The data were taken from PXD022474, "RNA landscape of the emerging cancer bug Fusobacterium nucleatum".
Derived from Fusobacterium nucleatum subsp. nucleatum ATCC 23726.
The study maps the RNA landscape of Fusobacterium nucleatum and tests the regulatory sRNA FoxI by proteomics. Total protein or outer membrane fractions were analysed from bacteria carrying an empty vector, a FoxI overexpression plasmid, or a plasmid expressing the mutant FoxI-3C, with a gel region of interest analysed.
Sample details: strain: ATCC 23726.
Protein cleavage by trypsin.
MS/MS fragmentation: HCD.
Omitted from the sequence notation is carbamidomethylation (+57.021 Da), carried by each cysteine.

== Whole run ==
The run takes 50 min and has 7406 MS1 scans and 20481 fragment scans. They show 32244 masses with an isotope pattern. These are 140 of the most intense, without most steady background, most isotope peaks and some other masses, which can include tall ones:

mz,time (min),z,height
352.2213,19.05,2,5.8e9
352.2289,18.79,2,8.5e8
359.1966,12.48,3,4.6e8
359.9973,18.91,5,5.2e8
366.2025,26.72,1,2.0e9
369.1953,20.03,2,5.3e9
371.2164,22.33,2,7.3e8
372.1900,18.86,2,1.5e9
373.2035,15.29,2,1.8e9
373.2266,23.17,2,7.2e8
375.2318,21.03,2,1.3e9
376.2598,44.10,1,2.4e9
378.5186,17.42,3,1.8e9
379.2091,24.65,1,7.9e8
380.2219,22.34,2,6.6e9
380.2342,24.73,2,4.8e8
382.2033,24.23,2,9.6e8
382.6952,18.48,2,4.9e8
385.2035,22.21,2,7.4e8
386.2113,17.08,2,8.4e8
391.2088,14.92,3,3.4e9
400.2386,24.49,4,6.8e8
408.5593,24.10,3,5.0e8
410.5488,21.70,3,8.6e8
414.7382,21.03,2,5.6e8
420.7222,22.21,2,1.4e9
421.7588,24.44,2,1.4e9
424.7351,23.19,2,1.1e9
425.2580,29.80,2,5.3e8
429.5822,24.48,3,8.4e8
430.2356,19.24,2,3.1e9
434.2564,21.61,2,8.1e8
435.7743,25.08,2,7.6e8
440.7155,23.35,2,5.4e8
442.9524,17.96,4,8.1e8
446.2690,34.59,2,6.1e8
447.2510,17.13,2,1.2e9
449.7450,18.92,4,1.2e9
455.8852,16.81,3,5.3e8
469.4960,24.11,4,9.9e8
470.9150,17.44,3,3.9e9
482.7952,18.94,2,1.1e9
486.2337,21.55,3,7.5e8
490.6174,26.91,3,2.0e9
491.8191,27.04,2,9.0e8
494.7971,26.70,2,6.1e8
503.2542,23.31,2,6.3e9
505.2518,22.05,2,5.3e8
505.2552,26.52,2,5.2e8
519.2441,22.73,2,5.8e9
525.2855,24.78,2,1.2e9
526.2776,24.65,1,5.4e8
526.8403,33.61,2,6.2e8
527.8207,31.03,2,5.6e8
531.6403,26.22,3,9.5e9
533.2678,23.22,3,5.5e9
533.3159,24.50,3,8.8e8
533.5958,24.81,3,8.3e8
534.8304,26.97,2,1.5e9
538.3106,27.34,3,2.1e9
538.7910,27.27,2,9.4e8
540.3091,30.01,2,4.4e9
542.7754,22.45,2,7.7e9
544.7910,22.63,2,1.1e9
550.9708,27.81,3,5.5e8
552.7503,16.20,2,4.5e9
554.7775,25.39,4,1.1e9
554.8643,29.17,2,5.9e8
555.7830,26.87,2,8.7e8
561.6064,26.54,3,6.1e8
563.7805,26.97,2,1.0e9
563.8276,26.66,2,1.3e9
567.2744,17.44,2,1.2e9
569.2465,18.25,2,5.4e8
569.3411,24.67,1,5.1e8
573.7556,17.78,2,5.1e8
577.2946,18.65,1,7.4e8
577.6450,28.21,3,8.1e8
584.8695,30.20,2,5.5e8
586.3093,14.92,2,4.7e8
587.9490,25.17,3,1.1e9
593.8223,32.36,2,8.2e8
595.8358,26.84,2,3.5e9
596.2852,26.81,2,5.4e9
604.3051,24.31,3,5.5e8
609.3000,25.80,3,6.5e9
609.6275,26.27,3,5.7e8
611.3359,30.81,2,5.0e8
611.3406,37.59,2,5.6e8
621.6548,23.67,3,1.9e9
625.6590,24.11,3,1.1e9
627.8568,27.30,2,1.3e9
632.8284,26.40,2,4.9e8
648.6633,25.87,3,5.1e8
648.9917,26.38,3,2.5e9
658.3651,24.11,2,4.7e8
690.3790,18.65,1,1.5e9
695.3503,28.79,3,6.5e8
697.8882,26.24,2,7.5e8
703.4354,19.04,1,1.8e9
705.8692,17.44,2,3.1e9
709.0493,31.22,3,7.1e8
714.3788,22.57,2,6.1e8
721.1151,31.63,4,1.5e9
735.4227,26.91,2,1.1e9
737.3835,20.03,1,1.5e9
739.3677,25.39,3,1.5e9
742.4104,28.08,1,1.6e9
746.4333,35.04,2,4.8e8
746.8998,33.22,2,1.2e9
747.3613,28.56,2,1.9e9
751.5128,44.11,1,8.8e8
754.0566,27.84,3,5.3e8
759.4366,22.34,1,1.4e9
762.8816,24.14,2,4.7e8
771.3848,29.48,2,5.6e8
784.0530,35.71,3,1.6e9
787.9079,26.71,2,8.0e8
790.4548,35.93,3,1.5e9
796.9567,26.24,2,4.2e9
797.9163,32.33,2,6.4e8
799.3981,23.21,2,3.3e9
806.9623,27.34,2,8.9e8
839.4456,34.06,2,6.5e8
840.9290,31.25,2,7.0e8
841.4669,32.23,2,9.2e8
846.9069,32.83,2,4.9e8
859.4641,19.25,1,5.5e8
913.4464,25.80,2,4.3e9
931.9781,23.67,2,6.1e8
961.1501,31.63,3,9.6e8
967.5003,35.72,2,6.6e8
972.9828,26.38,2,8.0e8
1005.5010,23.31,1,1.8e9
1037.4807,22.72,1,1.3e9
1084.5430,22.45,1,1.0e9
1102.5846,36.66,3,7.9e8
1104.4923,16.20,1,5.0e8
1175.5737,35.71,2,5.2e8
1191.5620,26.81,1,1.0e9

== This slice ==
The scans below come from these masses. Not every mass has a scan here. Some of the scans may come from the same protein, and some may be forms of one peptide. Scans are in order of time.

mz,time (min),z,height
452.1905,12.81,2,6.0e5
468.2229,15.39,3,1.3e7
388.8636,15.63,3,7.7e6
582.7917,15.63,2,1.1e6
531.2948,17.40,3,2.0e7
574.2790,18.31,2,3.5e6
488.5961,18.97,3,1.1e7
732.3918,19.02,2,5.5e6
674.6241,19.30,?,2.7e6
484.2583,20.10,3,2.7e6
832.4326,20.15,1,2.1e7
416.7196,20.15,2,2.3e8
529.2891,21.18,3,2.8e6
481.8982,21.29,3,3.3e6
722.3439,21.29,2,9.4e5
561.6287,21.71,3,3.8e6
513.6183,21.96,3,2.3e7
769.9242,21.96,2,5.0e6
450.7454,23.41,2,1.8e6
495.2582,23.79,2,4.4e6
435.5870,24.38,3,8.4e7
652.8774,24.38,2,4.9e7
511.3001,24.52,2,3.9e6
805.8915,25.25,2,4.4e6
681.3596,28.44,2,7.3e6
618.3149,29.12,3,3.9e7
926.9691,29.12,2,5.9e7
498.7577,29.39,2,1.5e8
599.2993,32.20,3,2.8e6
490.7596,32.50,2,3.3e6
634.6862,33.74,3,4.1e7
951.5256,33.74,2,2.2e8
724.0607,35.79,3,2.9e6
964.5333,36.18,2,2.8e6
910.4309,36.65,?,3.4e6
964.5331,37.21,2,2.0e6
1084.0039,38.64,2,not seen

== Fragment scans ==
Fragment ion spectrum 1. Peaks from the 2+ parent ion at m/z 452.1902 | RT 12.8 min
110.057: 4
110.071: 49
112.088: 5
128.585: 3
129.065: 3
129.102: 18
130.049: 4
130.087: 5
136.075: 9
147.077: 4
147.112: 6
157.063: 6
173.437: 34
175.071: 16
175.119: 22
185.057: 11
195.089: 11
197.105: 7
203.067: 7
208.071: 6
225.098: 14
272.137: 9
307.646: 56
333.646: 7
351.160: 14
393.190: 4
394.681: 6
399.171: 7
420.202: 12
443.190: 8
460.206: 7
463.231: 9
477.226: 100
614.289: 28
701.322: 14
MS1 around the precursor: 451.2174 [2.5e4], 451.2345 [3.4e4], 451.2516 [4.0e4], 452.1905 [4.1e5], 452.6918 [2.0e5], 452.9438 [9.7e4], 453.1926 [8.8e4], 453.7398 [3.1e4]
Ion assignments: 175.119 = y1+ +R, 420.202 = y3+ +MN, 477.226 = y4+ +G, 614.289 = y5+ +H, 307.646 = y5++, 701.322 = y6+ +S, 351.160 = y6++, 394.681 = y7++ +S, 203.067 = b2+ +DS, 272.137 = y2-NH3+, 460.206 = y4-NH3+, 185.057 = b2-H2O+, 175.071 = a2+, 443.190 = parent-H2O++, 195.089 = int HG, 197.105 = int SH-CO, 225.098 = int SH, 110.071 = immonium H, 112.088 = immonium R-NH3
ID: DSSHGMNR
Est. probability: 99%
From: Multifunctional fusion protein (msrB, D5RDT2)

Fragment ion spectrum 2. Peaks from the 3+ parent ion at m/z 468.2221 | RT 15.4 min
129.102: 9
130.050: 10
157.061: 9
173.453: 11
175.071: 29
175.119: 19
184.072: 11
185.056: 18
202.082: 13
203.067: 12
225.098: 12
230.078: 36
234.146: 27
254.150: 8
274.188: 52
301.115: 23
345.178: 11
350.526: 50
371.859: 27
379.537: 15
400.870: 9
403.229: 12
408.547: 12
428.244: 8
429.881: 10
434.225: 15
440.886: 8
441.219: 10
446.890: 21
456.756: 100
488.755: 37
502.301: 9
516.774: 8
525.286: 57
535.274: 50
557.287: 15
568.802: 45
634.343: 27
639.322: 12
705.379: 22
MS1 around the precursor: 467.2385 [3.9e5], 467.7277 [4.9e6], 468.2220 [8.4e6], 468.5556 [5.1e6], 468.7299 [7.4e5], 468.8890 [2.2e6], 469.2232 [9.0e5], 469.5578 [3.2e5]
Compared with scan 1, the neutral mass is about 499.28 Da heavier. The peaks in common include that scan's b2+ and y1+. Moved by the same mass, divided by the ion's charge: that scan's y5++ to 557.287 (y9++ here).
Ion assignments: 175.119 = y1+ +R, 274.188 = y2+ +V, 403.229 = y3+ +E, 502.301 = y4+ +V, 488.755 = y8++, 557.287 = y9++ +H, 371.859 = y9+++, 400.870 = y10+++ +S, 429.881 = y11+++ +S, 203.067 = b2+ +DS, 456.756 = y8-CH4SO++, 525.286 = y9-CH4SO++, 185.056 = b2-H2O+, 175.071 = a2+, 446.890 = parent-CH4SO+++
ID: DSSHGM(ox)NRVEVR
Est. probability: 99%
From: Multifunctional fusion protein (msrB, D5RDT2)

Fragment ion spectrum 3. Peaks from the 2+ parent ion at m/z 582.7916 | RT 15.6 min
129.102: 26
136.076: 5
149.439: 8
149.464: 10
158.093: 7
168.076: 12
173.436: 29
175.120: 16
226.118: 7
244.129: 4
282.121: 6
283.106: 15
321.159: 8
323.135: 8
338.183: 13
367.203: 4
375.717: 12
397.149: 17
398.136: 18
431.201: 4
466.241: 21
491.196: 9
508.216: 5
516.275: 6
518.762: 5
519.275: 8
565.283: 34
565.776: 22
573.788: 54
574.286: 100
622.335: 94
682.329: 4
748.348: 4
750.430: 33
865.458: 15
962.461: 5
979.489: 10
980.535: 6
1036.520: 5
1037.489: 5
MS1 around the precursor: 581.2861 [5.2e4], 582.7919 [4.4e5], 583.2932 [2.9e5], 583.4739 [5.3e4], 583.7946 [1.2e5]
Ion assignments: 175.120 = y1+ +R, 338.183 = y2+ +Y, 466.241 = y3+ +Q, 622.335 = y5+ +GV, 750.430 = y6+ +K, 375.717 = y6++, 865.458 = y7+ +D, 979.489 = y8+ +N, 1036.520 = y9+ +G, 518.762 = y9++, 321.159 = y2-NH3+, 367.203 = y6-NH3++, 962.461 = y8-NH3+, 168.076 = b2-H2O+, 282.121 = b3-H2O+, 283.106 = b3-NH3+, 397.149 = b4-H2O+, 398.136 = b4-NH3+, 682.329 = b7-NH3+, 158.093 = a2+, 573.788 = parent-H2O++, 574.286 = parent-NH3++, 244.129 = int DK, 136.076 = immonium Y
ID: QGNDKGVQYR
Est. probability: 99%
From: Multifunctional fusion protein (msrB, D5RDT2)

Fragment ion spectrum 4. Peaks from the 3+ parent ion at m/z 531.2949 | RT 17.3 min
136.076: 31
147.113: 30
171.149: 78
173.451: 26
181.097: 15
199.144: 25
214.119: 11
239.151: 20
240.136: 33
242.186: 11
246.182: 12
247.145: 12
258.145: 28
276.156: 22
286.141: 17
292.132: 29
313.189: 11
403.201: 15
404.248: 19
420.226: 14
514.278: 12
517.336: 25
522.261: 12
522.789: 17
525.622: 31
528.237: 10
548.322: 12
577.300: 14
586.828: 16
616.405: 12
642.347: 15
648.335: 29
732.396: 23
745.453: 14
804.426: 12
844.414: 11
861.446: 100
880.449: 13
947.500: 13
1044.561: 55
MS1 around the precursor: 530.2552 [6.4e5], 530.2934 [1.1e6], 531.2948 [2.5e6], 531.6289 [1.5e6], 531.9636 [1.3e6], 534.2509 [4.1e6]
Ion assignments: 147.113 = y1+ +K, 276.156 = y2+ +E, 404.248 = y3+ +K, 517.336 = y4+ +L, 616.405 = y5+ +V, 745.453 = y6+ +E, 947.500 = y8+ +SD, 1044.561 = y9+ +P, 522.789 = y9++, 586.828 = y10++ +K, 420.226 = b3+ +KYQ, 548.322 = b4+ +K, 732.396 = b6+ +PS, 258.145 = y2-H2O+, 514.278 = y9-NH3++, 642.347 = y11-NH3++, 403.201 = b3-NH3+, 525.622 = parent-NH3+++, 242.186 = int LK, 292.132 = int YQ, 313.189 = int KPS, 136.076 = immonium Y
ID: KYQKPSDEVLKEK
Est. probability: 99%
From: Multifunctional fusion protein (msrB, D5RDT2)

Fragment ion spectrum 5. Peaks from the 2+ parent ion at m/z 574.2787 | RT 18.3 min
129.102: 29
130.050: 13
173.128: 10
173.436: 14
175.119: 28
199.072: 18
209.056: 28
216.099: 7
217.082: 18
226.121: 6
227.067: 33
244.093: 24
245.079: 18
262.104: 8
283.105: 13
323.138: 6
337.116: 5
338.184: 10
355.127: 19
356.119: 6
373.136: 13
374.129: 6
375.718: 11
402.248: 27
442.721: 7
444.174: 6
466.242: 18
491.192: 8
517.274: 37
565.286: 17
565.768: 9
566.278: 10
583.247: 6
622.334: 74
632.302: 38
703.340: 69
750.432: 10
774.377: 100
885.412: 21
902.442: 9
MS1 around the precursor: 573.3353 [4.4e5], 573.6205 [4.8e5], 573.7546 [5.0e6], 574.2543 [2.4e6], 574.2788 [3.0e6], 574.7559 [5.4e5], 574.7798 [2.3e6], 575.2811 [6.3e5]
Relative to scan 3, this peptide measures about 17.03 Da lighter. The peaks in common include that scan's y1+, y2+, y3+, y5+, y6+ and y6++.
Ion assignments: 175.119 = y1+ +R, 338.184 = y2+ +Y, 466.242 = y3+ +Q, 622.334 = y5+ +GV, 750.432 = y6+ +K, 375.718 = y6++, 283.105 = b3+ +(pyro)-QGN, 583.247 = b6+ +DKG, 565.768 = parent-NH3++
ID: (pyro)-QGNDKGVQYR
Est. probability: 99%
From: Multifunctional fusion protein (msrB, D5RDT2)

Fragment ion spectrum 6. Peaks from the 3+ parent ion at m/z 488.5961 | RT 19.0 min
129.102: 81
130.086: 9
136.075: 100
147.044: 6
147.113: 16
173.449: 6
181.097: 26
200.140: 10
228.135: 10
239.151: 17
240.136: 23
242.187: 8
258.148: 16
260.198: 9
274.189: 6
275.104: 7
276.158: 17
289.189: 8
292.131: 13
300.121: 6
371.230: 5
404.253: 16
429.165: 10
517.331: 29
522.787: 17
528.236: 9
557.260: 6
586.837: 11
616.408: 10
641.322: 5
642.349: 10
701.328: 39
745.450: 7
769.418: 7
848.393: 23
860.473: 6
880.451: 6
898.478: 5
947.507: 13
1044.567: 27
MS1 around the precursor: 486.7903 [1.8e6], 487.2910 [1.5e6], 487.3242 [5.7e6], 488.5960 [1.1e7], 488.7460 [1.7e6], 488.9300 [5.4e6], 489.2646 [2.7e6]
Relative to scan 4, the neutral mass is about 128.10 Da lighter. Recurring here: scan 4's y3+, y4+, y5+, y6+, y8+, y9+, y9++ and y10++. Shifted by that mass: scan 4's b3+ to 292.131 (b2+ here).
Ion assignments: 147.113 = y1+ +K, 276.158 = y2+ +E, 404.253 = y3+ +K, 517.331 = y4+ +L, 616.408 = y5+ +V, 745.450 = y6+ +E, 860.473 = y7+ +D, 947.507 = y8+ +S, 1044.567 = y9+ +P, 522.787 = y9++, 586.837 = y10++ +K, 292.131 = b2+ +YQ, 848.393 = b7+, 129.102 = y1-H2O+, 130.086 = y1-NH3+, 258.148 = y2-H2O+, 642.349 = y11-NH3++, 275.104 = b2-NH3+, 701.328 = b6-H2O+, 242.187 = int LK, 300.121 = int PSD, 371.230 = int LKE, 429.165 = int PSDE, 528.236 = int PSDEV, 641.322 = int PSDEVL, 136.075 = immonium Y
ID: YQKPSDEVLKEK
Est. probability: 99%
From: Multifunctional fusion protein (msrB, D5RDT2)

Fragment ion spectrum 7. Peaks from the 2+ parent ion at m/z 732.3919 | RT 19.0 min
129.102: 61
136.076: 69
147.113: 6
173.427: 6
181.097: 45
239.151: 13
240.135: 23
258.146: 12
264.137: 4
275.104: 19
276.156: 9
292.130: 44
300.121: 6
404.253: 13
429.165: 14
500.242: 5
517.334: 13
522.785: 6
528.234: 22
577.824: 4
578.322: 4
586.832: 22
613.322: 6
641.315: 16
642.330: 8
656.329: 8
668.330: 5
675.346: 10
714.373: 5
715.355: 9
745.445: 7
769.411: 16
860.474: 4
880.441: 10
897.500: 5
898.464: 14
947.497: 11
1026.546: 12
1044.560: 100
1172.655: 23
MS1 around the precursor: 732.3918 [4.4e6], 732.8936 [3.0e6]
Same neutral mass as scan 6, in a different charge state and at about the same time. Shared peaks include scan 6's y3+, y4+, y6+, y7+, y8+, y9+, y9++ and y10++.
Ion assignments: 147.113 = y1+ +K, 276.156 = y2+ +E, 404.253 = y3+ +K, 517.334 = y4+ +L, 745.445 = y6+ +EV, 860.474 = y7+ +D, 947.497 = y8+ +S, 1044.560 = y9+ +P, 522.785 = y9++, 1172.655 = y10+ +K, 586.832 = y10++, 292.130 = b2+ +YQ, 129.102 = y1-H2O+, 258.146 = y2-H2O+, 1026.546 = y9-H2O+, 577.824 = y10-H2O++, 578.322 = y10-NH3++, 275.104 = b2-NH3+, 264.137 = a2+, 300.121 = int PSD, 429.165 = int PSDE, 528.234 = int PSDEV, 641.315 = int PSDEVL, 136.076 = immonium Y
ID: YQKPSDEVLKEK
Est. probability: 99%
From: Multifunctional fusion protein (msrB, D5RDT2)

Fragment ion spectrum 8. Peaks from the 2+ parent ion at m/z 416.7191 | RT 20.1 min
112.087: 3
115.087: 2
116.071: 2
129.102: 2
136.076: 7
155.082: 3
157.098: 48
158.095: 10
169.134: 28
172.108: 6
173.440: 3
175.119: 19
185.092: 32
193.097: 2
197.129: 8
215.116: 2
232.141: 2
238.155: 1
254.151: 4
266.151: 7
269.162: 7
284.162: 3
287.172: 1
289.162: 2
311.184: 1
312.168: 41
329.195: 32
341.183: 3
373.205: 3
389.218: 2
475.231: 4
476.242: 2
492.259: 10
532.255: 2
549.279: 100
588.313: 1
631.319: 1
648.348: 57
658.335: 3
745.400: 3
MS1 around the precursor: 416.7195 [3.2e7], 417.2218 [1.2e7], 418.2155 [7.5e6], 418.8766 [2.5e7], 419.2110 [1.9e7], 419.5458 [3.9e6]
Ion assignments: 175.119 = y1+ +R, 232.141 = y2+ +G, 329.195 = y3+ +P, 492.259 = y4+ +Y, 549.279 = y5+ +G, 648.348 = y6+ +V, 745.400 = y7+ +P, 373.205 = y7++, 185.092 = b2+ +SP, 284.162 = b3+ +V, 341.183 = b4+ +G, 158.095 = y1-NH3+, 215.116 = y2-NH3+, 311.184 = y3-H2O+, 312.168 = y3-NH3+, 475.231 = y4-NH3+, 532.255 = y5-NH3+, 631.319 = y6-NH3+, 266.151 = b3-H2O+, 157.098 = a2+, 155.082 = int PG, 169.134 = int PV-CO, 197.129 = int PV, 254.151 = int PVG, 112.087 = immonium R-NH3, 136.076 = immonium Y
ID: SPVGYPGR
Est. probability: 99%
From: Oxidoreductase, 2-nitropropane dioxygenase family protein (HMPREF0397_0307, D5RAS2)

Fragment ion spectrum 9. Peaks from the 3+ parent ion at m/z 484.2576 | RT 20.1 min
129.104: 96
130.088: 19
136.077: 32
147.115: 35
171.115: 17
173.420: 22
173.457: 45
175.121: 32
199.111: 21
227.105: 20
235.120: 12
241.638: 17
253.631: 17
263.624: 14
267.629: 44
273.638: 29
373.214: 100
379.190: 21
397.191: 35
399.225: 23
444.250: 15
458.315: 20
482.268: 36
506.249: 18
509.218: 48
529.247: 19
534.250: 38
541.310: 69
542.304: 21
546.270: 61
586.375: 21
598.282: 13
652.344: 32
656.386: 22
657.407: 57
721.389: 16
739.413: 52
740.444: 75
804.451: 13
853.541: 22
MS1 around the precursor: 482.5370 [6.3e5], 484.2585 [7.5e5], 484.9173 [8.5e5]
Ion assignments: 175.121 = y1+ +R, 458.315 = y4+ +AVL, 586.375 = y5+ +Q, 657.407 = y6+ +A, 804.451 = y7+ +M(ox), 397.191 = b4+, 534.250 = b5+ +H, 267.629 = b5++, 853.541 = y8-CH4SO+
ID: HSTAHLM(ox)AQAVLR
Est. probability: 99%
From: Threonine--tRNA ligase (thrS, Q8RFS6)

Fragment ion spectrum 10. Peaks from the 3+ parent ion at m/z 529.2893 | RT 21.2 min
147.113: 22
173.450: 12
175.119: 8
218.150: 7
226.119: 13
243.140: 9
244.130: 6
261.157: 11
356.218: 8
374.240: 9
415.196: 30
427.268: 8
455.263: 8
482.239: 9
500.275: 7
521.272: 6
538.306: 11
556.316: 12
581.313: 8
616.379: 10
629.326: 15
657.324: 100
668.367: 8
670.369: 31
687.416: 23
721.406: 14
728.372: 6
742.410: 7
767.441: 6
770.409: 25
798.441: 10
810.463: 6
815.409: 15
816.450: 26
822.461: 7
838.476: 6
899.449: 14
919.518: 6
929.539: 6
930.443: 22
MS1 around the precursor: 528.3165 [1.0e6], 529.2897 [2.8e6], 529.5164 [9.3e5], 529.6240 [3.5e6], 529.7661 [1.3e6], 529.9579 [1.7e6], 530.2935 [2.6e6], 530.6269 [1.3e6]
Ion assignments: 147.113 = y1+ +K, 261.157 = y2+ +N, 374.240 = y3+ +I, 616.379 = y5+ +NK, 687.416 = y6+ +A, 816.450 = y7+ +E, 929.539 = y8+ +I, 415.196 = b3+ +REE, 657.324 = b5+ +IE, 770.409 = b6+ +I, 899.449 = b7+ +E, 244.130 = y2-NH3+, 798.441 = y7-H2O+, 629.326 = a5+, 742.410 = a6+, 356.218 = int IEI, 427.268 = int ANKI
ID: REEIEIEANKINK
Est. probability: 99%
From: Riboflavin biosynthesis protein RibBA (ribA, D5RAX5)

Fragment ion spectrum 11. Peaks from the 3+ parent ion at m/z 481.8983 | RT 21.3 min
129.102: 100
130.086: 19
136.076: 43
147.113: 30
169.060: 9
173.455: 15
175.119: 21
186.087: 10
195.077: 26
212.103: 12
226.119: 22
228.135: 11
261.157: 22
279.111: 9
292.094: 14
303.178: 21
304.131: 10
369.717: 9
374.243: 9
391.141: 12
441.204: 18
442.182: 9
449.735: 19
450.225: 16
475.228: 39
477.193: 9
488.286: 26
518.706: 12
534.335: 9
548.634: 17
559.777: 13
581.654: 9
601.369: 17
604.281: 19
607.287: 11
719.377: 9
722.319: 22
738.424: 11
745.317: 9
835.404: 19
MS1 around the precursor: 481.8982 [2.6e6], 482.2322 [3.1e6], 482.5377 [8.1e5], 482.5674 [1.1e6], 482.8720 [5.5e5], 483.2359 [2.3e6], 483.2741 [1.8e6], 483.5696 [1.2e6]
Ion assignments: 147.113 = y1+ +K, 261.157 = y2+ +N, 374.243 = y3+ +L, 488.286 = y4+ +N, 601.369 = y5+ +I, 738.424 = y6+ +H, 369.717 = y6++, 449.735 = y7++ +C, 559.777 = y9++ +GY, 212.103 = b2+ +NP, 129.102 = y1-H2O+, 130.086 = y1-NH3+, 195.077 = b2-NH3+, 136.076 = immonium Y
ID: NPNGYCHINLNK
Est. probability: 99%
From: Multifunctional fusion protein (msrB, D5RDT2)

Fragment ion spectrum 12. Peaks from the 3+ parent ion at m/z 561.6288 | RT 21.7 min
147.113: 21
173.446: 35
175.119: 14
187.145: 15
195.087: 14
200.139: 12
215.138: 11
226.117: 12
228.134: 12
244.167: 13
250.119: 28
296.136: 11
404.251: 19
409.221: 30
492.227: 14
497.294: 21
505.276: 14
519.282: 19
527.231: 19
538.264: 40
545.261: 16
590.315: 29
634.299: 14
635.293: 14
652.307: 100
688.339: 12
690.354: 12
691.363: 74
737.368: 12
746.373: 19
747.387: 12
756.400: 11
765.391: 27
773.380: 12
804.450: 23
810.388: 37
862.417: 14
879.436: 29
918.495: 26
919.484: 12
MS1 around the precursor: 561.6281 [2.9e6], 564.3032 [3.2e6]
Ion assignments: 147.113 = y1+ +K, 404.251 = y3+ +KE, 519.282 = y4+ +D, 590.315 = y5+ +A, 691.363 = y6+ +T, 804.450 = y7+ +I, 918.495 = y8+ +N, 195.087 = b2+ +HG, 296.136 = b3+ +T, 409.221 = b4+ +I, 538.264 = b5+ +E, 652.307 = b6+ +N, 765.391 = b7+ +L, 879.436 = b8+ +N, 634.299 = b6-H2O+, 747.387 = b7-H2O+, 187.145 = int TI-CO, 200.139 = int NL-CO, 215.138 = int TI, 228.134 = int NL
ID: HGTIENLNITADKEK
Est. probability: 99%
From: Alpha-2-macroglobulin family protein (HMPREF0397_0223, D5RAI8)

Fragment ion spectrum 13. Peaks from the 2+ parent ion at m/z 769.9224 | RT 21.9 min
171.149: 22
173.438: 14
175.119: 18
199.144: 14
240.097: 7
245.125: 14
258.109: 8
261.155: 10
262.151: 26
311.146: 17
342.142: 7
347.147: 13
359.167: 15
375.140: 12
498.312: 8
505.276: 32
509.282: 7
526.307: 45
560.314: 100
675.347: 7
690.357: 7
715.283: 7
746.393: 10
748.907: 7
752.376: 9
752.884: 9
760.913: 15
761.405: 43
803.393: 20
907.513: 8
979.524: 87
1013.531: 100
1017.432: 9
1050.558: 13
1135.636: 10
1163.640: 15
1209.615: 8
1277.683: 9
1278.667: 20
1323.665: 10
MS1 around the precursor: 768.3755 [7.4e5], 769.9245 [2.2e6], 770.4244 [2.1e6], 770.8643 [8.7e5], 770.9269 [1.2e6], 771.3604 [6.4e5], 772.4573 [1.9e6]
Ion assignments: 175.119 = y1+ +R, 262.151 = y2+ +S, 560.314 = y5+ +ALN, 675.347 = y6+ +D, 746.393 = y7+ +A, 803.393 = y8+ +G, 1013.531 = y10+ +PI, 199.144 = b2+ +VV, 526.307 = b5+ +NGR, 979.524 = b10+, 1050.558 = b11+ +A, 1163.640 = b12+ +L, 1277.683 = b13+ +N, 245.125 = y2-NH3+, 359.167 = y3-NH3+, 1209.615 = y12-NH3+, 1323.665 = y13-NH3+, 509.282 = b5-NH3+, 171.149 = a2+, 498.312 = a5+, 760.913 = parent-H2O++, 761.405 = parent-NH3++, 258.109 = int ADA
ID: VVNGRPIGADALNSR
Est. probability: 99%
From: Oxidoreductase, 2-nitropropane dioxygenase family protein (HMPREF0397_0307, D5RAS2)

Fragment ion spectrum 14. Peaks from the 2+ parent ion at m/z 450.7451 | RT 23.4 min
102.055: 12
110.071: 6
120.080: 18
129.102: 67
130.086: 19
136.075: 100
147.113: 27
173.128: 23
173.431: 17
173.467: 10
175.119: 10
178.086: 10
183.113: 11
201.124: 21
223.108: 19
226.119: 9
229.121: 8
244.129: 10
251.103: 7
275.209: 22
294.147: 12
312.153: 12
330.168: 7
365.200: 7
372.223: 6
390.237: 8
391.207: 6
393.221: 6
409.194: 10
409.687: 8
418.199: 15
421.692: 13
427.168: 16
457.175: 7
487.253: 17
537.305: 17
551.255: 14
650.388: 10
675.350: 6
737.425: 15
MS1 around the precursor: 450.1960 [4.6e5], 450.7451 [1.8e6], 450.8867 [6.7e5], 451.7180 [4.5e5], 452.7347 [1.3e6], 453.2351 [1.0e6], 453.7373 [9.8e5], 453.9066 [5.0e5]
Ion assignments: 147.113 = y1+ +K, 275.209 = y2+ +K, 390.237 = y3+ +D, 537.305 = y4+ +F, 650.388 = y5+ +I, 737.425 = y6+ +S, 251.103 = b2+ +YS, 129.102 = y1-H2O+, 130.086 = y1-NH3+, 372.223 = y3-H2O+, 223.108 = a2+, 173.128 = int SI-CO, 183.113 = int SI-H2O, 201.124 = int SI, 244.129 = int DK, 120.080 = immonium F, 136.075 = immonium Y
ID: YSIFDKK
Est. probability: 99%
From: Cytidylyltransferase (spsF, D5RFG0)

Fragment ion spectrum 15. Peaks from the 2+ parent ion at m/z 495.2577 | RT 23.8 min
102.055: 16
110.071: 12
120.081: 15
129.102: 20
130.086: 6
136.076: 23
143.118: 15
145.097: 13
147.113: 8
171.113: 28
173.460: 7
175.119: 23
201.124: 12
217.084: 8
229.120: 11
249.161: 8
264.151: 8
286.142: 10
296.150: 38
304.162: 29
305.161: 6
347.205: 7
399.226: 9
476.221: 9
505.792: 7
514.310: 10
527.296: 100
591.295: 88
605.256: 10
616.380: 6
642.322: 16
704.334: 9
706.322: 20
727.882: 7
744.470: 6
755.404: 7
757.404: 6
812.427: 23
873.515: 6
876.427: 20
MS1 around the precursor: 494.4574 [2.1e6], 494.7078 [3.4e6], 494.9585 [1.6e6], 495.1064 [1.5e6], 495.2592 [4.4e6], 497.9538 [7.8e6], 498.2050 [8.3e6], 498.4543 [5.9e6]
Ion assignments: 175.119 = y1+ +R, 347.205 = y3+ +TA, 591.295 = y5+ +PM(ox), 296.150 = y5++, 706.322 = y6+ +D, 876.427 = y8+ +GL, 171.113 = b2+ +LG, 399.226 = b4+ +LD, 527.296 = y5-CH4SO+, 264.151 = y5-CH4SO++, 642.322 = y6-CH4SO+, 755.404 = y7-CH4SO+, 812.427 = y8-CH4SO+, 143.118 = a2+, 286.142 = int GLD
ID: LGLDPM(ox)TAR
Est. probability: 99%
From: Riboflavin biosynthesis protein RibBA (ribA, D5RAX5)

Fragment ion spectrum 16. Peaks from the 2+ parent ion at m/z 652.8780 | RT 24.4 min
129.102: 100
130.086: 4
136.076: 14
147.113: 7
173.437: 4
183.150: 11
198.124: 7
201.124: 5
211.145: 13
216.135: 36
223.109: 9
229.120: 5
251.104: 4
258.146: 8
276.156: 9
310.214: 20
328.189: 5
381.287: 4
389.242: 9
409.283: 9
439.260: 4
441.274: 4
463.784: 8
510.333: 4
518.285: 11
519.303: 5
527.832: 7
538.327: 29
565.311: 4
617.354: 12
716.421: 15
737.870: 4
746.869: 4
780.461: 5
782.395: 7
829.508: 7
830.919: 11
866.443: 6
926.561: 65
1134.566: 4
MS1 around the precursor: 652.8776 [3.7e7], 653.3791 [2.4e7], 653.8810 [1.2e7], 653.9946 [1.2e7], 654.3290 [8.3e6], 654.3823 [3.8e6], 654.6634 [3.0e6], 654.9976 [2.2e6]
Ion assignments: 147.113 = y1+ +K, 276.156 = y2+ +E, 389.242 = y3+ +I, 518.285 = y4+ +E, 617.354 = y5+ +V, 716.421 = y6+ +V, 829.508 = y7+ +I, 926.561 = y8+ +P, 463.784 = y8++, 527.832 = y9++ +K, 251.104 = b2+ +YS, 129.102 = y1-H2O+, 130.086 = y1-NH3+, 258.146 = y2-H2O+, 223.109 = a2+, 310.214 = int PIV, 328.189 = int VVE, 409.283 = int PIVV, 441.274 = int IVVE, 538.327 = int PIVVE, 136.076 = immonium Y
ID: YSKPIVVEIEK
Est. probability: 99%
From: Multifunctional fusion protein (msrB, D5RDT2)

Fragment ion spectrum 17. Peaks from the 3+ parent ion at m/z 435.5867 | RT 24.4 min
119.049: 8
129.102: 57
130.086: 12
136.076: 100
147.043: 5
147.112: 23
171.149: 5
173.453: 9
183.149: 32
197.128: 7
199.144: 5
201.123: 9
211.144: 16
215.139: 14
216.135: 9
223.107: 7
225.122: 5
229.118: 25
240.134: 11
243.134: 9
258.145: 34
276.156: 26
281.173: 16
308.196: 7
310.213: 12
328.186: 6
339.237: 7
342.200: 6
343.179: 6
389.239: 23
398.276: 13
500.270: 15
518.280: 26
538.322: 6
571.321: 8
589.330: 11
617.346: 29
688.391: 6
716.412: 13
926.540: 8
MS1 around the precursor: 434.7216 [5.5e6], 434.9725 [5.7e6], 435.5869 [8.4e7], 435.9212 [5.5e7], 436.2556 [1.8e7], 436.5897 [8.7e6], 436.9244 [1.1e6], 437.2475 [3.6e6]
Same neutral mass as scan 16, in a different charge state and at about the same time. The peaks in common include that scan's y1+, y2+, y3+, y4+, y5+, y6+ and y8+.
Ion assignments: 147.112 = y1+ +K, 276.156 = y2+ +E, 389.239 = y3+ +I, 518.280 = y4+ +E, 617.346 = y5+ +V, 716.412 = y6+ +V, 926.540 = y8+ +PI, 589.330 = b5+, 688.391 = b6+ +V, 129.102 = y1-H2O+, 130.086 = y1-NH3+, 258.145 = y2-H2O+, 500.270 = y4-H2O+, 571.321 = b5-H2O+, 223.107 = a2+, 171.149 = int VV-CO, 183.149 = int PI-CO, 199.144 = int VV, 201.123 = int VE-CO, 211.144 = int PI, 215.139 = int EI-CO, 216.135 = int SK, 225.122 = int EI-H2O, 229.118 = int VE, 243.134 = int EI, 310.213 = int PIV, 328.186 = int VVE, 339.237 = int KPI, 342.200 = int VEI, 538.322 = int PIVVE, 136.076 = immonium Y
ID: YSKPIVVEIEK
Est. probability: 99%
From: Multifunctional fusion protein (msrB, D5RDT2)

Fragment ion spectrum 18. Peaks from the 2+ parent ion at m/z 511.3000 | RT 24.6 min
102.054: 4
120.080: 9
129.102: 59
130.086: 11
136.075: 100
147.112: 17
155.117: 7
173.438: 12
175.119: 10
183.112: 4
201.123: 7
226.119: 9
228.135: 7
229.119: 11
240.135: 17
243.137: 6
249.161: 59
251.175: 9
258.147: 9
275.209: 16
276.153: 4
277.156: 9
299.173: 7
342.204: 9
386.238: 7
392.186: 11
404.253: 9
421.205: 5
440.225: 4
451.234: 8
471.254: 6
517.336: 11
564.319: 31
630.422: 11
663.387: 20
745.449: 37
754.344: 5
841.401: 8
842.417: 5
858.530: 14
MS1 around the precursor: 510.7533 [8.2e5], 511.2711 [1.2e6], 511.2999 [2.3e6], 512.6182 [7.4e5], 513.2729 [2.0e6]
Ion assignments: 147.112 = y1+ +K, 275.209 = y2+ +K, 404.253 = y3+ +E, 517.336 = y4+ +I, 630.422 = y5+ +I, 745.449 = y6+ +D, 858.530 = y7+ +L, 277.156 = b2+ +YL, 392.186 = b3+ +D, 129.102 = y1-H2O+, 130.086 = y1-NH3+, 386.238 = y3-H2O+, 249.161 = a2+, 201.123 = int LD-CO, 229.119 = int LD, 240.135 = int EK-H2O, 243.137 = int IE, 258.147 = int EK, 342.204 = int LDI, 102.054 = immonium E, 136.075 = immonium Y
ID: YLDIIEKK
Est. probability: 99%
From: Cytidylyltransferase (spsF, D5RFG0)

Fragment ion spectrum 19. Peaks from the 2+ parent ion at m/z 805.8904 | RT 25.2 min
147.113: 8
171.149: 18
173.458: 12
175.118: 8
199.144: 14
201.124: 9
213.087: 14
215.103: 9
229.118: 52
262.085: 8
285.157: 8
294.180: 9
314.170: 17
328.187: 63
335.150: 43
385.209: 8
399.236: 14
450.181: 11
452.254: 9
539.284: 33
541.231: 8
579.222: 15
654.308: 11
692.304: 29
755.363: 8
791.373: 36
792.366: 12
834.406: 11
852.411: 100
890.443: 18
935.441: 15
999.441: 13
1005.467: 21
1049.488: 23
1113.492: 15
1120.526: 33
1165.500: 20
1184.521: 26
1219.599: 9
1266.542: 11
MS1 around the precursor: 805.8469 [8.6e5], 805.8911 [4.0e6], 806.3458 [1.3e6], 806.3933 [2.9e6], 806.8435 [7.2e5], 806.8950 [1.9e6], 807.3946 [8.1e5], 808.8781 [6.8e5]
Ion assignments: 147.113 = y1+ +K, 294.180 = y2+ +F, 452.254 = y4+ +GT, 539.284 = y5+ +S, 654.308 = y6+ +D, 755.363 = y7+ +T, 852.411 = y8+ +P, 999.441 = y9+ +M(ox), 1113.492 = y10+ +N, 1184.521 = y11+ +A, 229.118 = b2+ +ID, 328.187 = b3+ +V, 834.406 = y8-H2O+, 1049.488 = y10-CH4SO+, 1120.526 = y11-CH4SO+, 1219.599 = y12-CH4SO+, 201.124 = a2+, 171.149 = int VV-CO, 199.144 = int VV, 215.103 = int DV, 262.085 = int NM(ox), 285.157 = int VAN, 314.170 = int DVV, 385.209 = int DVVA
ID: IDVVANM(ox)PTDSGTFK
Est. probability: 99%
From: Riboflavin biosynthesis protein RibBA (ribA, D5RAX5)

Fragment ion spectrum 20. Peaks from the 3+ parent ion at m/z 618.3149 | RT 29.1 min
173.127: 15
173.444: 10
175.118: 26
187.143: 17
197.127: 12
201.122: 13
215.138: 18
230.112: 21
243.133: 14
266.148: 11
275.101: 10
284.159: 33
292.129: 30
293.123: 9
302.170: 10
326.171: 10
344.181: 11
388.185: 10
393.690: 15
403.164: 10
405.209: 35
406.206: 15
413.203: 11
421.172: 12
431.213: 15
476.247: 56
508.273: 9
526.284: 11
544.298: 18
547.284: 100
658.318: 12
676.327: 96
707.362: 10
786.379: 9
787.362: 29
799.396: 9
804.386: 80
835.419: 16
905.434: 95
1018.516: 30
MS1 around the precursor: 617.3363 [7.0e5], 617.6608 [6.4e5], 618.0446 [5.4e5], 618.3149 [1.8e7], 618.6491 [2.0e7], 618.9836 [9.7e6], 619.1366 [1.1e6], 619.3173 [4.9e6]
Ion assignments: 175.118 = y1+ +R, 405.209 = y3+ +TE, 476.247 = y4+ +A, 547.284 = y5+ +A, 676.327 = y6+ +E, 804.386 = y7+ +Q, 905.434 = y8+ +T, 1018.516 = y9+ +I, 201.122 = b2+ +LS, 302.170 = b3+ +T, 544.298 = b5+ +LE, 707.362 = b6+ +Y, 835.419 = b7+ +Q, 388.185 = y3-NH3+, 230.112 = y4-NH3++, 658.318 = y6-H2O+, 786.379 = y7-H2O+, 787.362 = y7-NH3+, 393.690 = y7-H2O++, 284.159 = b3-H2O+, 526.284 = b5-H2O+, 173.127 = a2+, 187.143 = int TL-CO, 197.127 = int TL-H2O, 215.138 = int TL, 243.133 = int LE, 292.129 = int YQ, 326.171 = int TLE-H2O, 344.181 = int TLE, 403.164 = int EYQ-H2O, 421.172 = int EYQ, 431.213 = int STLE
ID: LSTLEYQITQEAATER
Est. probability: 98%
From: Multifunctional fusion protein (msrB, D5RDT2)

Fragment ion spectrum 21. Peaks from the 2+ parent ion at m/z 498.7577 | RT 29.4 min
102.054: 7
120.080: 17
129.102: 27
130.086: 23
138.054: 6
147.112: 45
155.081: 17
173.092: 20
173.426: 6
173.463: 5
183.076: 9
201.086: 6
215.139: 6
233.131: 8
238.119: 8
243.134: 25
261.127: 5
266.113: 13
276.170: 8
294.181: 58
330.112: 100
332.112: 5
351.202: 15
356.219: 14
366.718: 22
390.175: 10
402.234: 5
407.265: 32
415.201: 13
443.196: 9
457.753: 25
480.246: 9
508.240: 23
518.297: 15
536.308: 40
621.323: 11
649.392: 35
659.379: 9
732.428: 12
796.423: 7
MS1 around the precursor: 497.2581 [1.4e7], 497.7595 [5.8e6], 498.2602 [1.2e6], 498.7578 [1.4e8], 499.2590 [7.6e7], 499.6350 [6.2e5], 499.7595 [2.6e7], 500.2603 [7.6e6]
Ion assignments: 147.112 = y1+ +K, 294.181 = y2+ +F, 407.265 = y3+ +L, 536.308 = y4+ +E, 649.392 = y5+ +I, 796.423 = y6+ +M(ox), 201.086 = b2+ +EA, 129.102 = y1-H2O+, 130.086 = y1-NH3+, 276.170 = y2-H2O+, 518.297 = y4-H2O+, 732.428 = y6-CH4SO+, 183.076 = b2-H2O+, 330.112 = b3-H2O+, 443.196 = b4-H2O+, 102.054 = a1+, 173.092 = a2+, 215.139 = int IE-CO, 233.131 = int M(ox)I-CO, 243.134 = int IE, 261.127 = int M(ox)I, 356.219 = int IEL, 120.080 = immonium F
ID: EAM(ox)IELFK
Est. probability: 35%
Lower-ranked matches: EAM(ox)LELFK (confidence 30%); EAM(ox)IEIFK (confidence 30%)
The I/L forms fit the peaks equally well.
From: Oxidoreductase, 2-nitropropane dioxygenase family protein (HMPREF0397_0307, D5RAS2)

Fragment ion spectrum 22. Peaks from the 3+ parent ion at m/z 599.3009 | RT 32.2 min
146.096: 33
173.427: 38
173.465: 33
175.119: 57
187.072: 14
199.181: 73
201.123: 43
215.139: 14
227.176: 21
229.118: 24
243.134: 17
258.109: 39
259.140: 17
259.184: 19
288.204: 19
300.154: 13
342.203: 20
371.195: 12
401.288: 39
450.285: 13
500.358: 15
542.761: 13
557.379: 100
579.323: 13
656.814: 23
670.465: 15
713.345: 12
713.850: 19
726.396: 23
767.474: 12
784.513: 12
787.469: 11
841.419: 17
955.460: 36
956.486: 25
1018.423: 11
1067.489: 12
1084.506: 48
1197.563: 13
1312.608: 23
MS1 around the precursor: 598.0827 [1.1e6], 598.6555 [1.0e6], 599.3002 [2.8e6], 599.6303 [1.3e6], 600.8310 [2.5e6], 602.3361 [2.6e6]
Ion assignments: 175.119 = y1+ +R, 450.285 = y3+ +FK, 579.323 = y4+ +E, 726.396 = y5+ +F, 1084.506 = y8+ +END, 542.761 = y8++, 1312.608 = y10+ +DI, 656.814 = y10++, 713.345 = y11++ +I, 258.109 = b3+ +AGE, 371.195 = b4+ +L, 841.419 = b8+, 955.460 = b9+ +N, 1067.489 = y8-NH3+, 300.154 = int GEL, 342.203 = int LID, 713.850 = y11++ isotope
ID: AGELIDIENDFEFKR
Est. probability: 99%
From: Cytidylyltransferase (spsF, D5RFG0)

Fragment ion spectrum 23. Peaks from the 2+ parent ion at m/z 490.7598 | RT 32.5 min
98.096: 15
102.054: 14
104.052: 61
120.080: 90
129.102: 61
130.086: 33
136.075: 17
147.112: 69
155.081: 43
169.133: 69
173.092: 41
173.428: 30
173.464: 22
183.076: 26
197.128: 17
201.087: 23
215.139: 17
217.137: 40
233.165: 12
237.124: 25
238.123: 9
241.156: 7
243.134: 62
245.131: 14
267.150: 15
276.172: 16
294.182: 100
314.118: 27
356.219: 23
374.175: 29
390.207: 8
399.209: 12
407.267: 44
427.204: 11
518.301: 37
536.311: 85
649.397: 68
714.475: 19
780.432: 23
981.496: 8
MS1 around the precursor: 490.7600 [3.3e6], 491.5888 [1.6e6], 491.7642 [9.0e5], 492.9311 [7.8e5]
Ion assignments: 147.112 = y1+ +K, 294.182 = y2+ +F, 407.267 = y3+ +L, 536.311 = y4+ +E, 649.397 = y5+ +I, 780.432 = y6+ +M, 201.087 = b2+ +EA, 129.102 = y1-H2O+, 130.086 = y1-NH3+, 276.172 = y2-H2O+, 518.301 = y4-H2O+, 183.076 = b2-H2O+, 314.118 = b3-H2O+, 427.204 = b4-H2O+, 102.054 = a1+, 173.092 = a2+, 215.139 = int IE-CO, 217.137 = int MI-CO, 243.134 = int IE, 245.131 = int MI, 356.219 = int IEL, 374.175 = int MIE, 390.207 = int ELF, 104.052 = immonium M, 120.080 = immonium F
ID: EAMIELFK
Est. probability: 35%
Lower-ranked matches: EAMLELFK (confidence 30%); EAMIEIFK (confidence 30%)
The I/L forms fit the peaks equally well.
From: Oxidoreductase, 2-nitropropane dioxygenase family protein (HMPREF0397_0307, D5RAS2)

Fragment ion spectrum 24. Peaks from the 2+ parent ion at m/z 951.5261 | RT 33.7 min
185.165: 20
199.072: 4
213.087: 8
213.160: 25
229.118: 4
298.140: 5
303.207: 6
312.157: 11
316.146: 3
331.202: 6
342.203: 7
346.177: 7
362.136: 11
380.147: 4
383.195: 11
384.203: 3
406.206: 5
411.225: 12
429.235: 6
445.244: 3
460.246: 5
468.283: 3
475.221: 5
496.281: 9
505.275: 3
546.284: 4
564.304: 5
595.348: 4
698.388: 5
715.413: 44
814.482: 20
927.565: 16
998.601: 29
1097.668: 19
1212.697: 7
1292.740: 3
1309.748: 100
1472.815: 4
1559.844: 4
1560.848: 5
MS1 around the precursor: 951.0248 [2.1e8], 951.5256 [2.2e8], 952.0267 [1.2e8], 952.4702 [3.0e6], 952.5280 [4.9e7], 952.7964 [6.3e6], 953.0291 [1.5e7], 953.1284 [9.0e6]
Ion assignments: 406.206 = y4+, 505.275 = y5+ +V, 715.413 = y7+ +PI, 814.482 = y8+ +V, 927.565 = y9+ +I, 998.601 = y10+ +A, 1097.668 = y11+ +V, 1212.697 = y12+ +D, 1309.748 = y13+ +P, 1472.815 = y14+ +Y, 1559.844 = y15+ +S, 213.160 = b2+ +LV, 342.203 = b3+ +E, 429.235 = b4+ +S, 698.388 = y7-NH3+, 411.225 = b4-H2O+, 185.165 = a2+, 213.087 = int PD, 229.118 = int VE, 312.157 = int PDV, 362.136 = int ESY-H2O, 380.147 = int ESY, 383.195 = int PDVA, 475.221 = int YPDV, 496.281 = int PDVAI, 595.348 = int PDVAIV, 1560.848 = y15+ isotope
ID: LVESYPDVAIVPIVSSGR via the M+1 peak
Est. probability: 90%
From: Oxidoreductase, 2-nitropropane dioxygenase family protein (HMPREF0397_0307, D5RAS2)

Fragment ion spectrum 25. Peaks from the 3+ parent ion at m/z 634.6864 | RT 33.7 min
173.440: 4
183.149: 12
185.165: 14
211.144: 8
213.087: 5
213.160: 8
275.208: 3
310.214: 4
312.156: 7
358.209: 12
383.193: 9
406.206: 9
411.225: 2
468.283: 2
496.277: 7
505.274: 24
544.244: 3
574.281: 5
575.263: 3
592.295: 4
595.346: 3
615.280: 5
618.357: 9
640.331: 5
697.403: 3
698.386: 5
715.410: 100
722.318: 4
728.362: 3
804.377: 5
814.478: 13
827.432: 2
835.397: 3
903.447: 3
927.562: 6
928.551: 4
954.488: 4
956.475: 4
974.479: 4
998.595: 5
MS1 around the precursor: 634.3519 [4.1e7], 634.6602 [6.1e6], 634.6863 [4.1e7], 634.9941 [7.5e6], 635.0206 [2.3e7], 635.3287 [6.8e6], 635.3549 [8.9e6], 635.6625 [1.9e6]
Ion assignments: 406.206 = y4+, 505.274 = y5+ +V, 618.357 = y6+ +I, 715.410 = y7+ +P, 358.209 = y7++, 814.478 = y8+ +V, 927.562 = y9+ +I, 998.595 = y10+ +A, 213.160 = b2+ +LV, 592.295 = b5+ +ESY, 804.377 = b7+ +PD, 903.447 = b8+ +V, 974.479 = b9+ +A, 697.403 = y7-H2O+, 698.386 = y7-NH3+, 411.225 = b4-H2O+, 956.475 = b9-H2O+, 185.165 = a2+, 183.149 = int PI-CO, 211.144 = int PI, 213.087 = int PD, 310.214 = int IVP, 312.156 = int PDV, 383.193 = int PDVA, 496.277 = int PDVAI, 595.346 = int PDVAIV
ID: LVESYPDVAIVPIVSSGR via the M+1 peak
Est. probability: 90%
From: Oxidoreductase, 2-nitropropane dioxygenase family protein (HMPREF0397_0307, D5RAS2)

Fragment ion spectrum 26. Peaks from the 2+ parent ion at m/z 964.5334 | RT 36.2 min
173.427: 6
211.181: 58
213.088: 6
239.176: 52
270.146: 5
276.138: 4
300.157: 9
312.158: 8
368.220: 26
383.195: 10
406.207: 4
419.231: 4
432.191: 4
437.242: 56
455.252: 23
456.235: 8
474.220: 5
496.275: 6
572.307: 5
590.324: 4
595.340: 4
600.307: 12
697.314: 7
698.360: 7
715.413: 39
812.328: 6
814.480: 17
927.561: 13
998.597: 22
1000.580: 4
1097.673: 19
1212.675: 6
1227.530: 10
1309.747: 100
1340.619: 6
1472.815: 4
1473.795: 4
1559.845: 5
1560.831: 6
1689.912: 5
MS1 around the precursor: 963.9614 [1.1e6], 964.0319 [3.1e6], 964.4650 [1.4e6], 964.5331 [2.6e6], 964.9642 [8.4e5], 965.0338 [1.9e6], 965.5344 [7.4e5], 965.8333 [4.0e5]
Ion assignments: 406.207 = y4+, 715.413 = y7+ +PIV, 814.480 = y8+ +V, 927.561 = y9+ +I, 998.597 = y10+ +A, 1097.673 = y11+ +V, 1212.675 = y12+ +D, 1309.747 = y13+ +P, 1472.815 = y14+ +Y, 698.360 = b6-H2O+, 312.158 = int PDV, 383.195 = int PDVA, 496.275 = int PDVAI
ID: LVENYPDVAIVPIVSSGR
Est. probability: 99%
From: a variant or close relative of Oxidoreductase, 2-nitropropane dioxygenase family protein (HMPREF0397_0307, D5RAS2)

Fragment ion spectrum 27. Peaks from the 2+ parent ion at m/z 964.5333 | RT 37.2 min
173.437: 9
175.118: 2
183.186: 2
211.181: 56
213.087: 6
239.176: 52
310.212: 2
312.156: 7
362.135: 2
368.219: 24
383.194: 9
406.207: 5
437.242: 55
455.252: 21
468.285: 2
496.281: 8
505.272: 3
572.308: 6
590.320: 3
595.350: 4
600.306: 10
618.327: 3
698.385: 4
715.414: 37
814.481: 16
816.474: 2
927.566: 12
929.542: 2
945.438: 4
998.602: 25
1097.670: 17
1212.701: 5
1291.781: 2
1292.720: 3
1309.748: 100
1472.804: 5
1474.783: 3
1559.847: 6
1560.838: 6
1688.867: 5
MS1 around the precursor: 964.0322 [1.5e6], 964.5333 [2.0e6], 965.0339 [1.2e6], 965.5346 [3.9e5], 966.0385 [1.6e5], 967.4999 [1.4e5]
Same precursor as scan 26. The peaks in common include that scan's y7+, y8+, y9+, y10+, y11+, y12+, y13+ and y14+.
Ion assignments: 175.118 = y1+ +R, 406.207 = y4+ +SSG, 505.272 = y5+ +V, 715.414 = y7+ +PI, 814.481 = y8+ +V, 927.566 = y9+ +I, 998.602 = y10+ +A, 1097.670 = y11+ +V, 1212.701 = y12+ +D, 1309.748 = y13+ +P, 1472.804 = y14+ +Y, 698.385 = y7-NH3+, 1292.720 = y13-NH3+, 213.087 = int PD, 310.212 = int IVP, 312.156 = int PDV, 383.194 = int PDVA, 496.281 = int PDVAI, 595.350 = int PDVAIV
ID: LVENYPDVAIVPIVSSGR
Est. probability: 99%
From: a variant or close relative of Oxidoreductase, 2-nitropropane dioxygenase family protein (HMPREF0397_0307, D5RAS2)

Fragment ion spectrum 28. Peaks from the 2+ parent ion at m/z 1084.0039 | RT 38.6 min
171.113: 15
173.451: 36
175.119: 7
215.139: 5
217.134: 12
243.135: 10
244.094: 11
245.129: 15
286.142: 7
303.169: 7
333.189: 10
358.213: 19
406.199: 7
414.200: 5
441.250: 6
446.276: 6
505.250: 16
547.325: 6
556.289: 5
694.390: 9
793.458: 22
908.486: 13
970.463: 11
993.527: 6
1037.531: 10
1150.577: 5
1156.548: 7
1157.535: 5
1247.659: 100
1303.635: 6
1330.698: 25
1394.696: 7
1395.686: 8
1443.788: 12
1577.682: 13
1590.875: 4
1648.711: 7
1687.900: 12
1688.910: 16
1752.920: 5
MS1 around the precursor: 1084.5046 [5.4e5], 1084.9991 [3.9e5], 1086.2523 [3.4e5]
Ion assignments: 175.119 = y1+ +R, 556.289 = y4+ +YFA, 970.463 = y8+, 1156.548 = y9+ +W, 1577.682 = y13+, 1648.711 = y14+ +A, 243.135 = b2+ +EI, 406.199 = b3+ +Y, 215.139 = a2+
ID: EIYLAGGCFWGVEEYFAR
Est. probability: 99%
From: Multifunctional fusion protein (msrB, D5RDT2)

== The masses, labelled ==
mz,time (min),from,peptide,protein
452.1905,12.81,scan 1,DSSHGMNR,msrB
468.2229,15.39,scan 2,DSSHGM(ox)NRVEVR,msrB
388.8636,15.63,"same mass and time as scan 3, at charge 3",QGNDKGVQYR,msrB
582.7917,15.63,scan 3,QGNDKGVQYR,msrB
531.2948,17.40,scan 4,KYQKPSDEVLKEK,msrB
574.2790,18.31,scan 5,(pyro)-QGNDKGVQYR,msrB
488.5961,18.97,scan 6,YQKPSDEVLKEK,msrB
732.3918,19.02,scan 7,YQKPSDEVLKEK,msrB
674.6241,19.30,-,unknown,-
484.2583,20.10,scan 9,HSTAHLM(ox)AQAVLR,thrS
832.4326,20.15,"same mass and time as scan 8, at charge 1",SPVGYPGR,"Oxidoreductase, 2-nitropropane dioxygenase family protein (D5RAS2)"
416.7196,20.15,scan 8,SPVGYPGR,"Oxidoreductase, 2-nitropropane dioxygenase family protein (D5RAS2)"
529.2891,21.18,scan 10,REEIEIEANKINK,ribA
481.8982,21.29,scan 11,NPNGYCHINLNK,msrB
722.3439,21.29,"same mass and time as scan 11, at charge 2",NPNGYCHINLNK,msrB
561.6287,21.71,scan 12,HGTIENLNITADKEK,Alpha-2-macroglobulin family protein (D5RAI8)
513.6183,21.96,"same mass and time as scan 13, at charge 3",VVNGRPIGADALNSR,"Oxidoreductase, 2-nitropropane dioxygenase family protein (D5RAS2)"
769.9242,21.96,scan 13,VVNGRPIGADALNSR,"Oxidoreductase, 2-nitropropane dioxygenase family protein (D5RAS2)"
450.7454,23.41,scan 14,YSIFDKK,spsF
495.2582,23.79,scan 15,LGLDPM(ox)TAR,ribA
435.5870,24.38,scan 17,YSKPIVVEIEK,msrB
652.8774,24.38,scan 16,YSKPIVVEIEK,msrB
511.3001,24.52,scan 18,YLDIIEKK,spsF
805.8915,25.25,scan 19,IDVVANM(ox)PTDSGTFK,ribA
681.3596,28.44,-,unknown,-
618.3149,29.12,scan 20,LSTLEYQITQEAATER,msrB
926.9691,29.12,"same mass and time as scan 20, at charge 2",LSTLEYQITQEAATER,msrB
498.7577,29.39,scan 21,EAM(ox)IELFK (I or L uncertain),"Oxidoreductase, 2-nitropropane dioxygenase family protein (D5RAS2)"
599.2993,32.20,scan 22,AGELIDIENDFEFKR,spsF
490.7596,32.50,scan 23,EAMIELFK (I or L uncertain),"Oxidoreductase, 2-nitropropane dioxygenase family protein (D5RAS2)"
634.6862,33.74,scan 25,LVESYPDVAIVPIVSSGR via the M+1 peak,"Oxidoreductase, 2-nitropropane dioxygenase family protein (D5RAS2)"
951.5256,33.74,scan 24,LVESYPDVAIVPIVSSGR via the M+1 peak,"Oxidoreductase, 2-nitropropane dioxygenase family protein (D5RAS2)"
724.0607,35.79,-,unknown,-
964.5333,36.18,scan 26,LVENYPDVAIVPIVSSGR,"a variant or close relative of Oxidoreductase, 2-nitropropane dioxygenase family protein (D5RAS2)"
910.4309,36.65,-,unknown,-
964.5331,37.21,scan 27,LVENYPDVAIVPIVSSGR,"a variant or close relative of Oxidoreductase, 2-nitropropane dioxygenase family protein (D5RAS2)"
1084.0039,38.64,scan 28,EIYLAGGCFWGVEEYFAR,msrB

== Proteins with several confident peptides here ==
- Scans 1, 2, 3, 4, 5, 6, 7, 11, 16, 17, 20 and 28: 9 peptides of Multifunctional fusion protein (msrB, D5RDT2). These scans cover residues 185-202, 266-275, 300-310, 328-339, 349-377 and 431-442 of its 494 residues.
- Scans 8, 13, 21, 23, 24, 25, 26 and 27: 5 peptides of Oxidoreductase, 2-nitropropane dioxygenase family protein (HMPREF0397_0307, D5RAS2) or of its close relatives.
- Scans 10, 15 and 19: 3 peptides of Riboflavin biosynthesis protein RibBA (ribA, D5RAX5). These scans cover residues 67-75, 207-221 and 370-382 of its 399 residues.
- Scans 14, 18 and 22: 3 peptides of Cytidylyltransferase (spsF, D5RFG0). These scans cover residues 27-33, 285-299 and 419-426 of its 595 residues.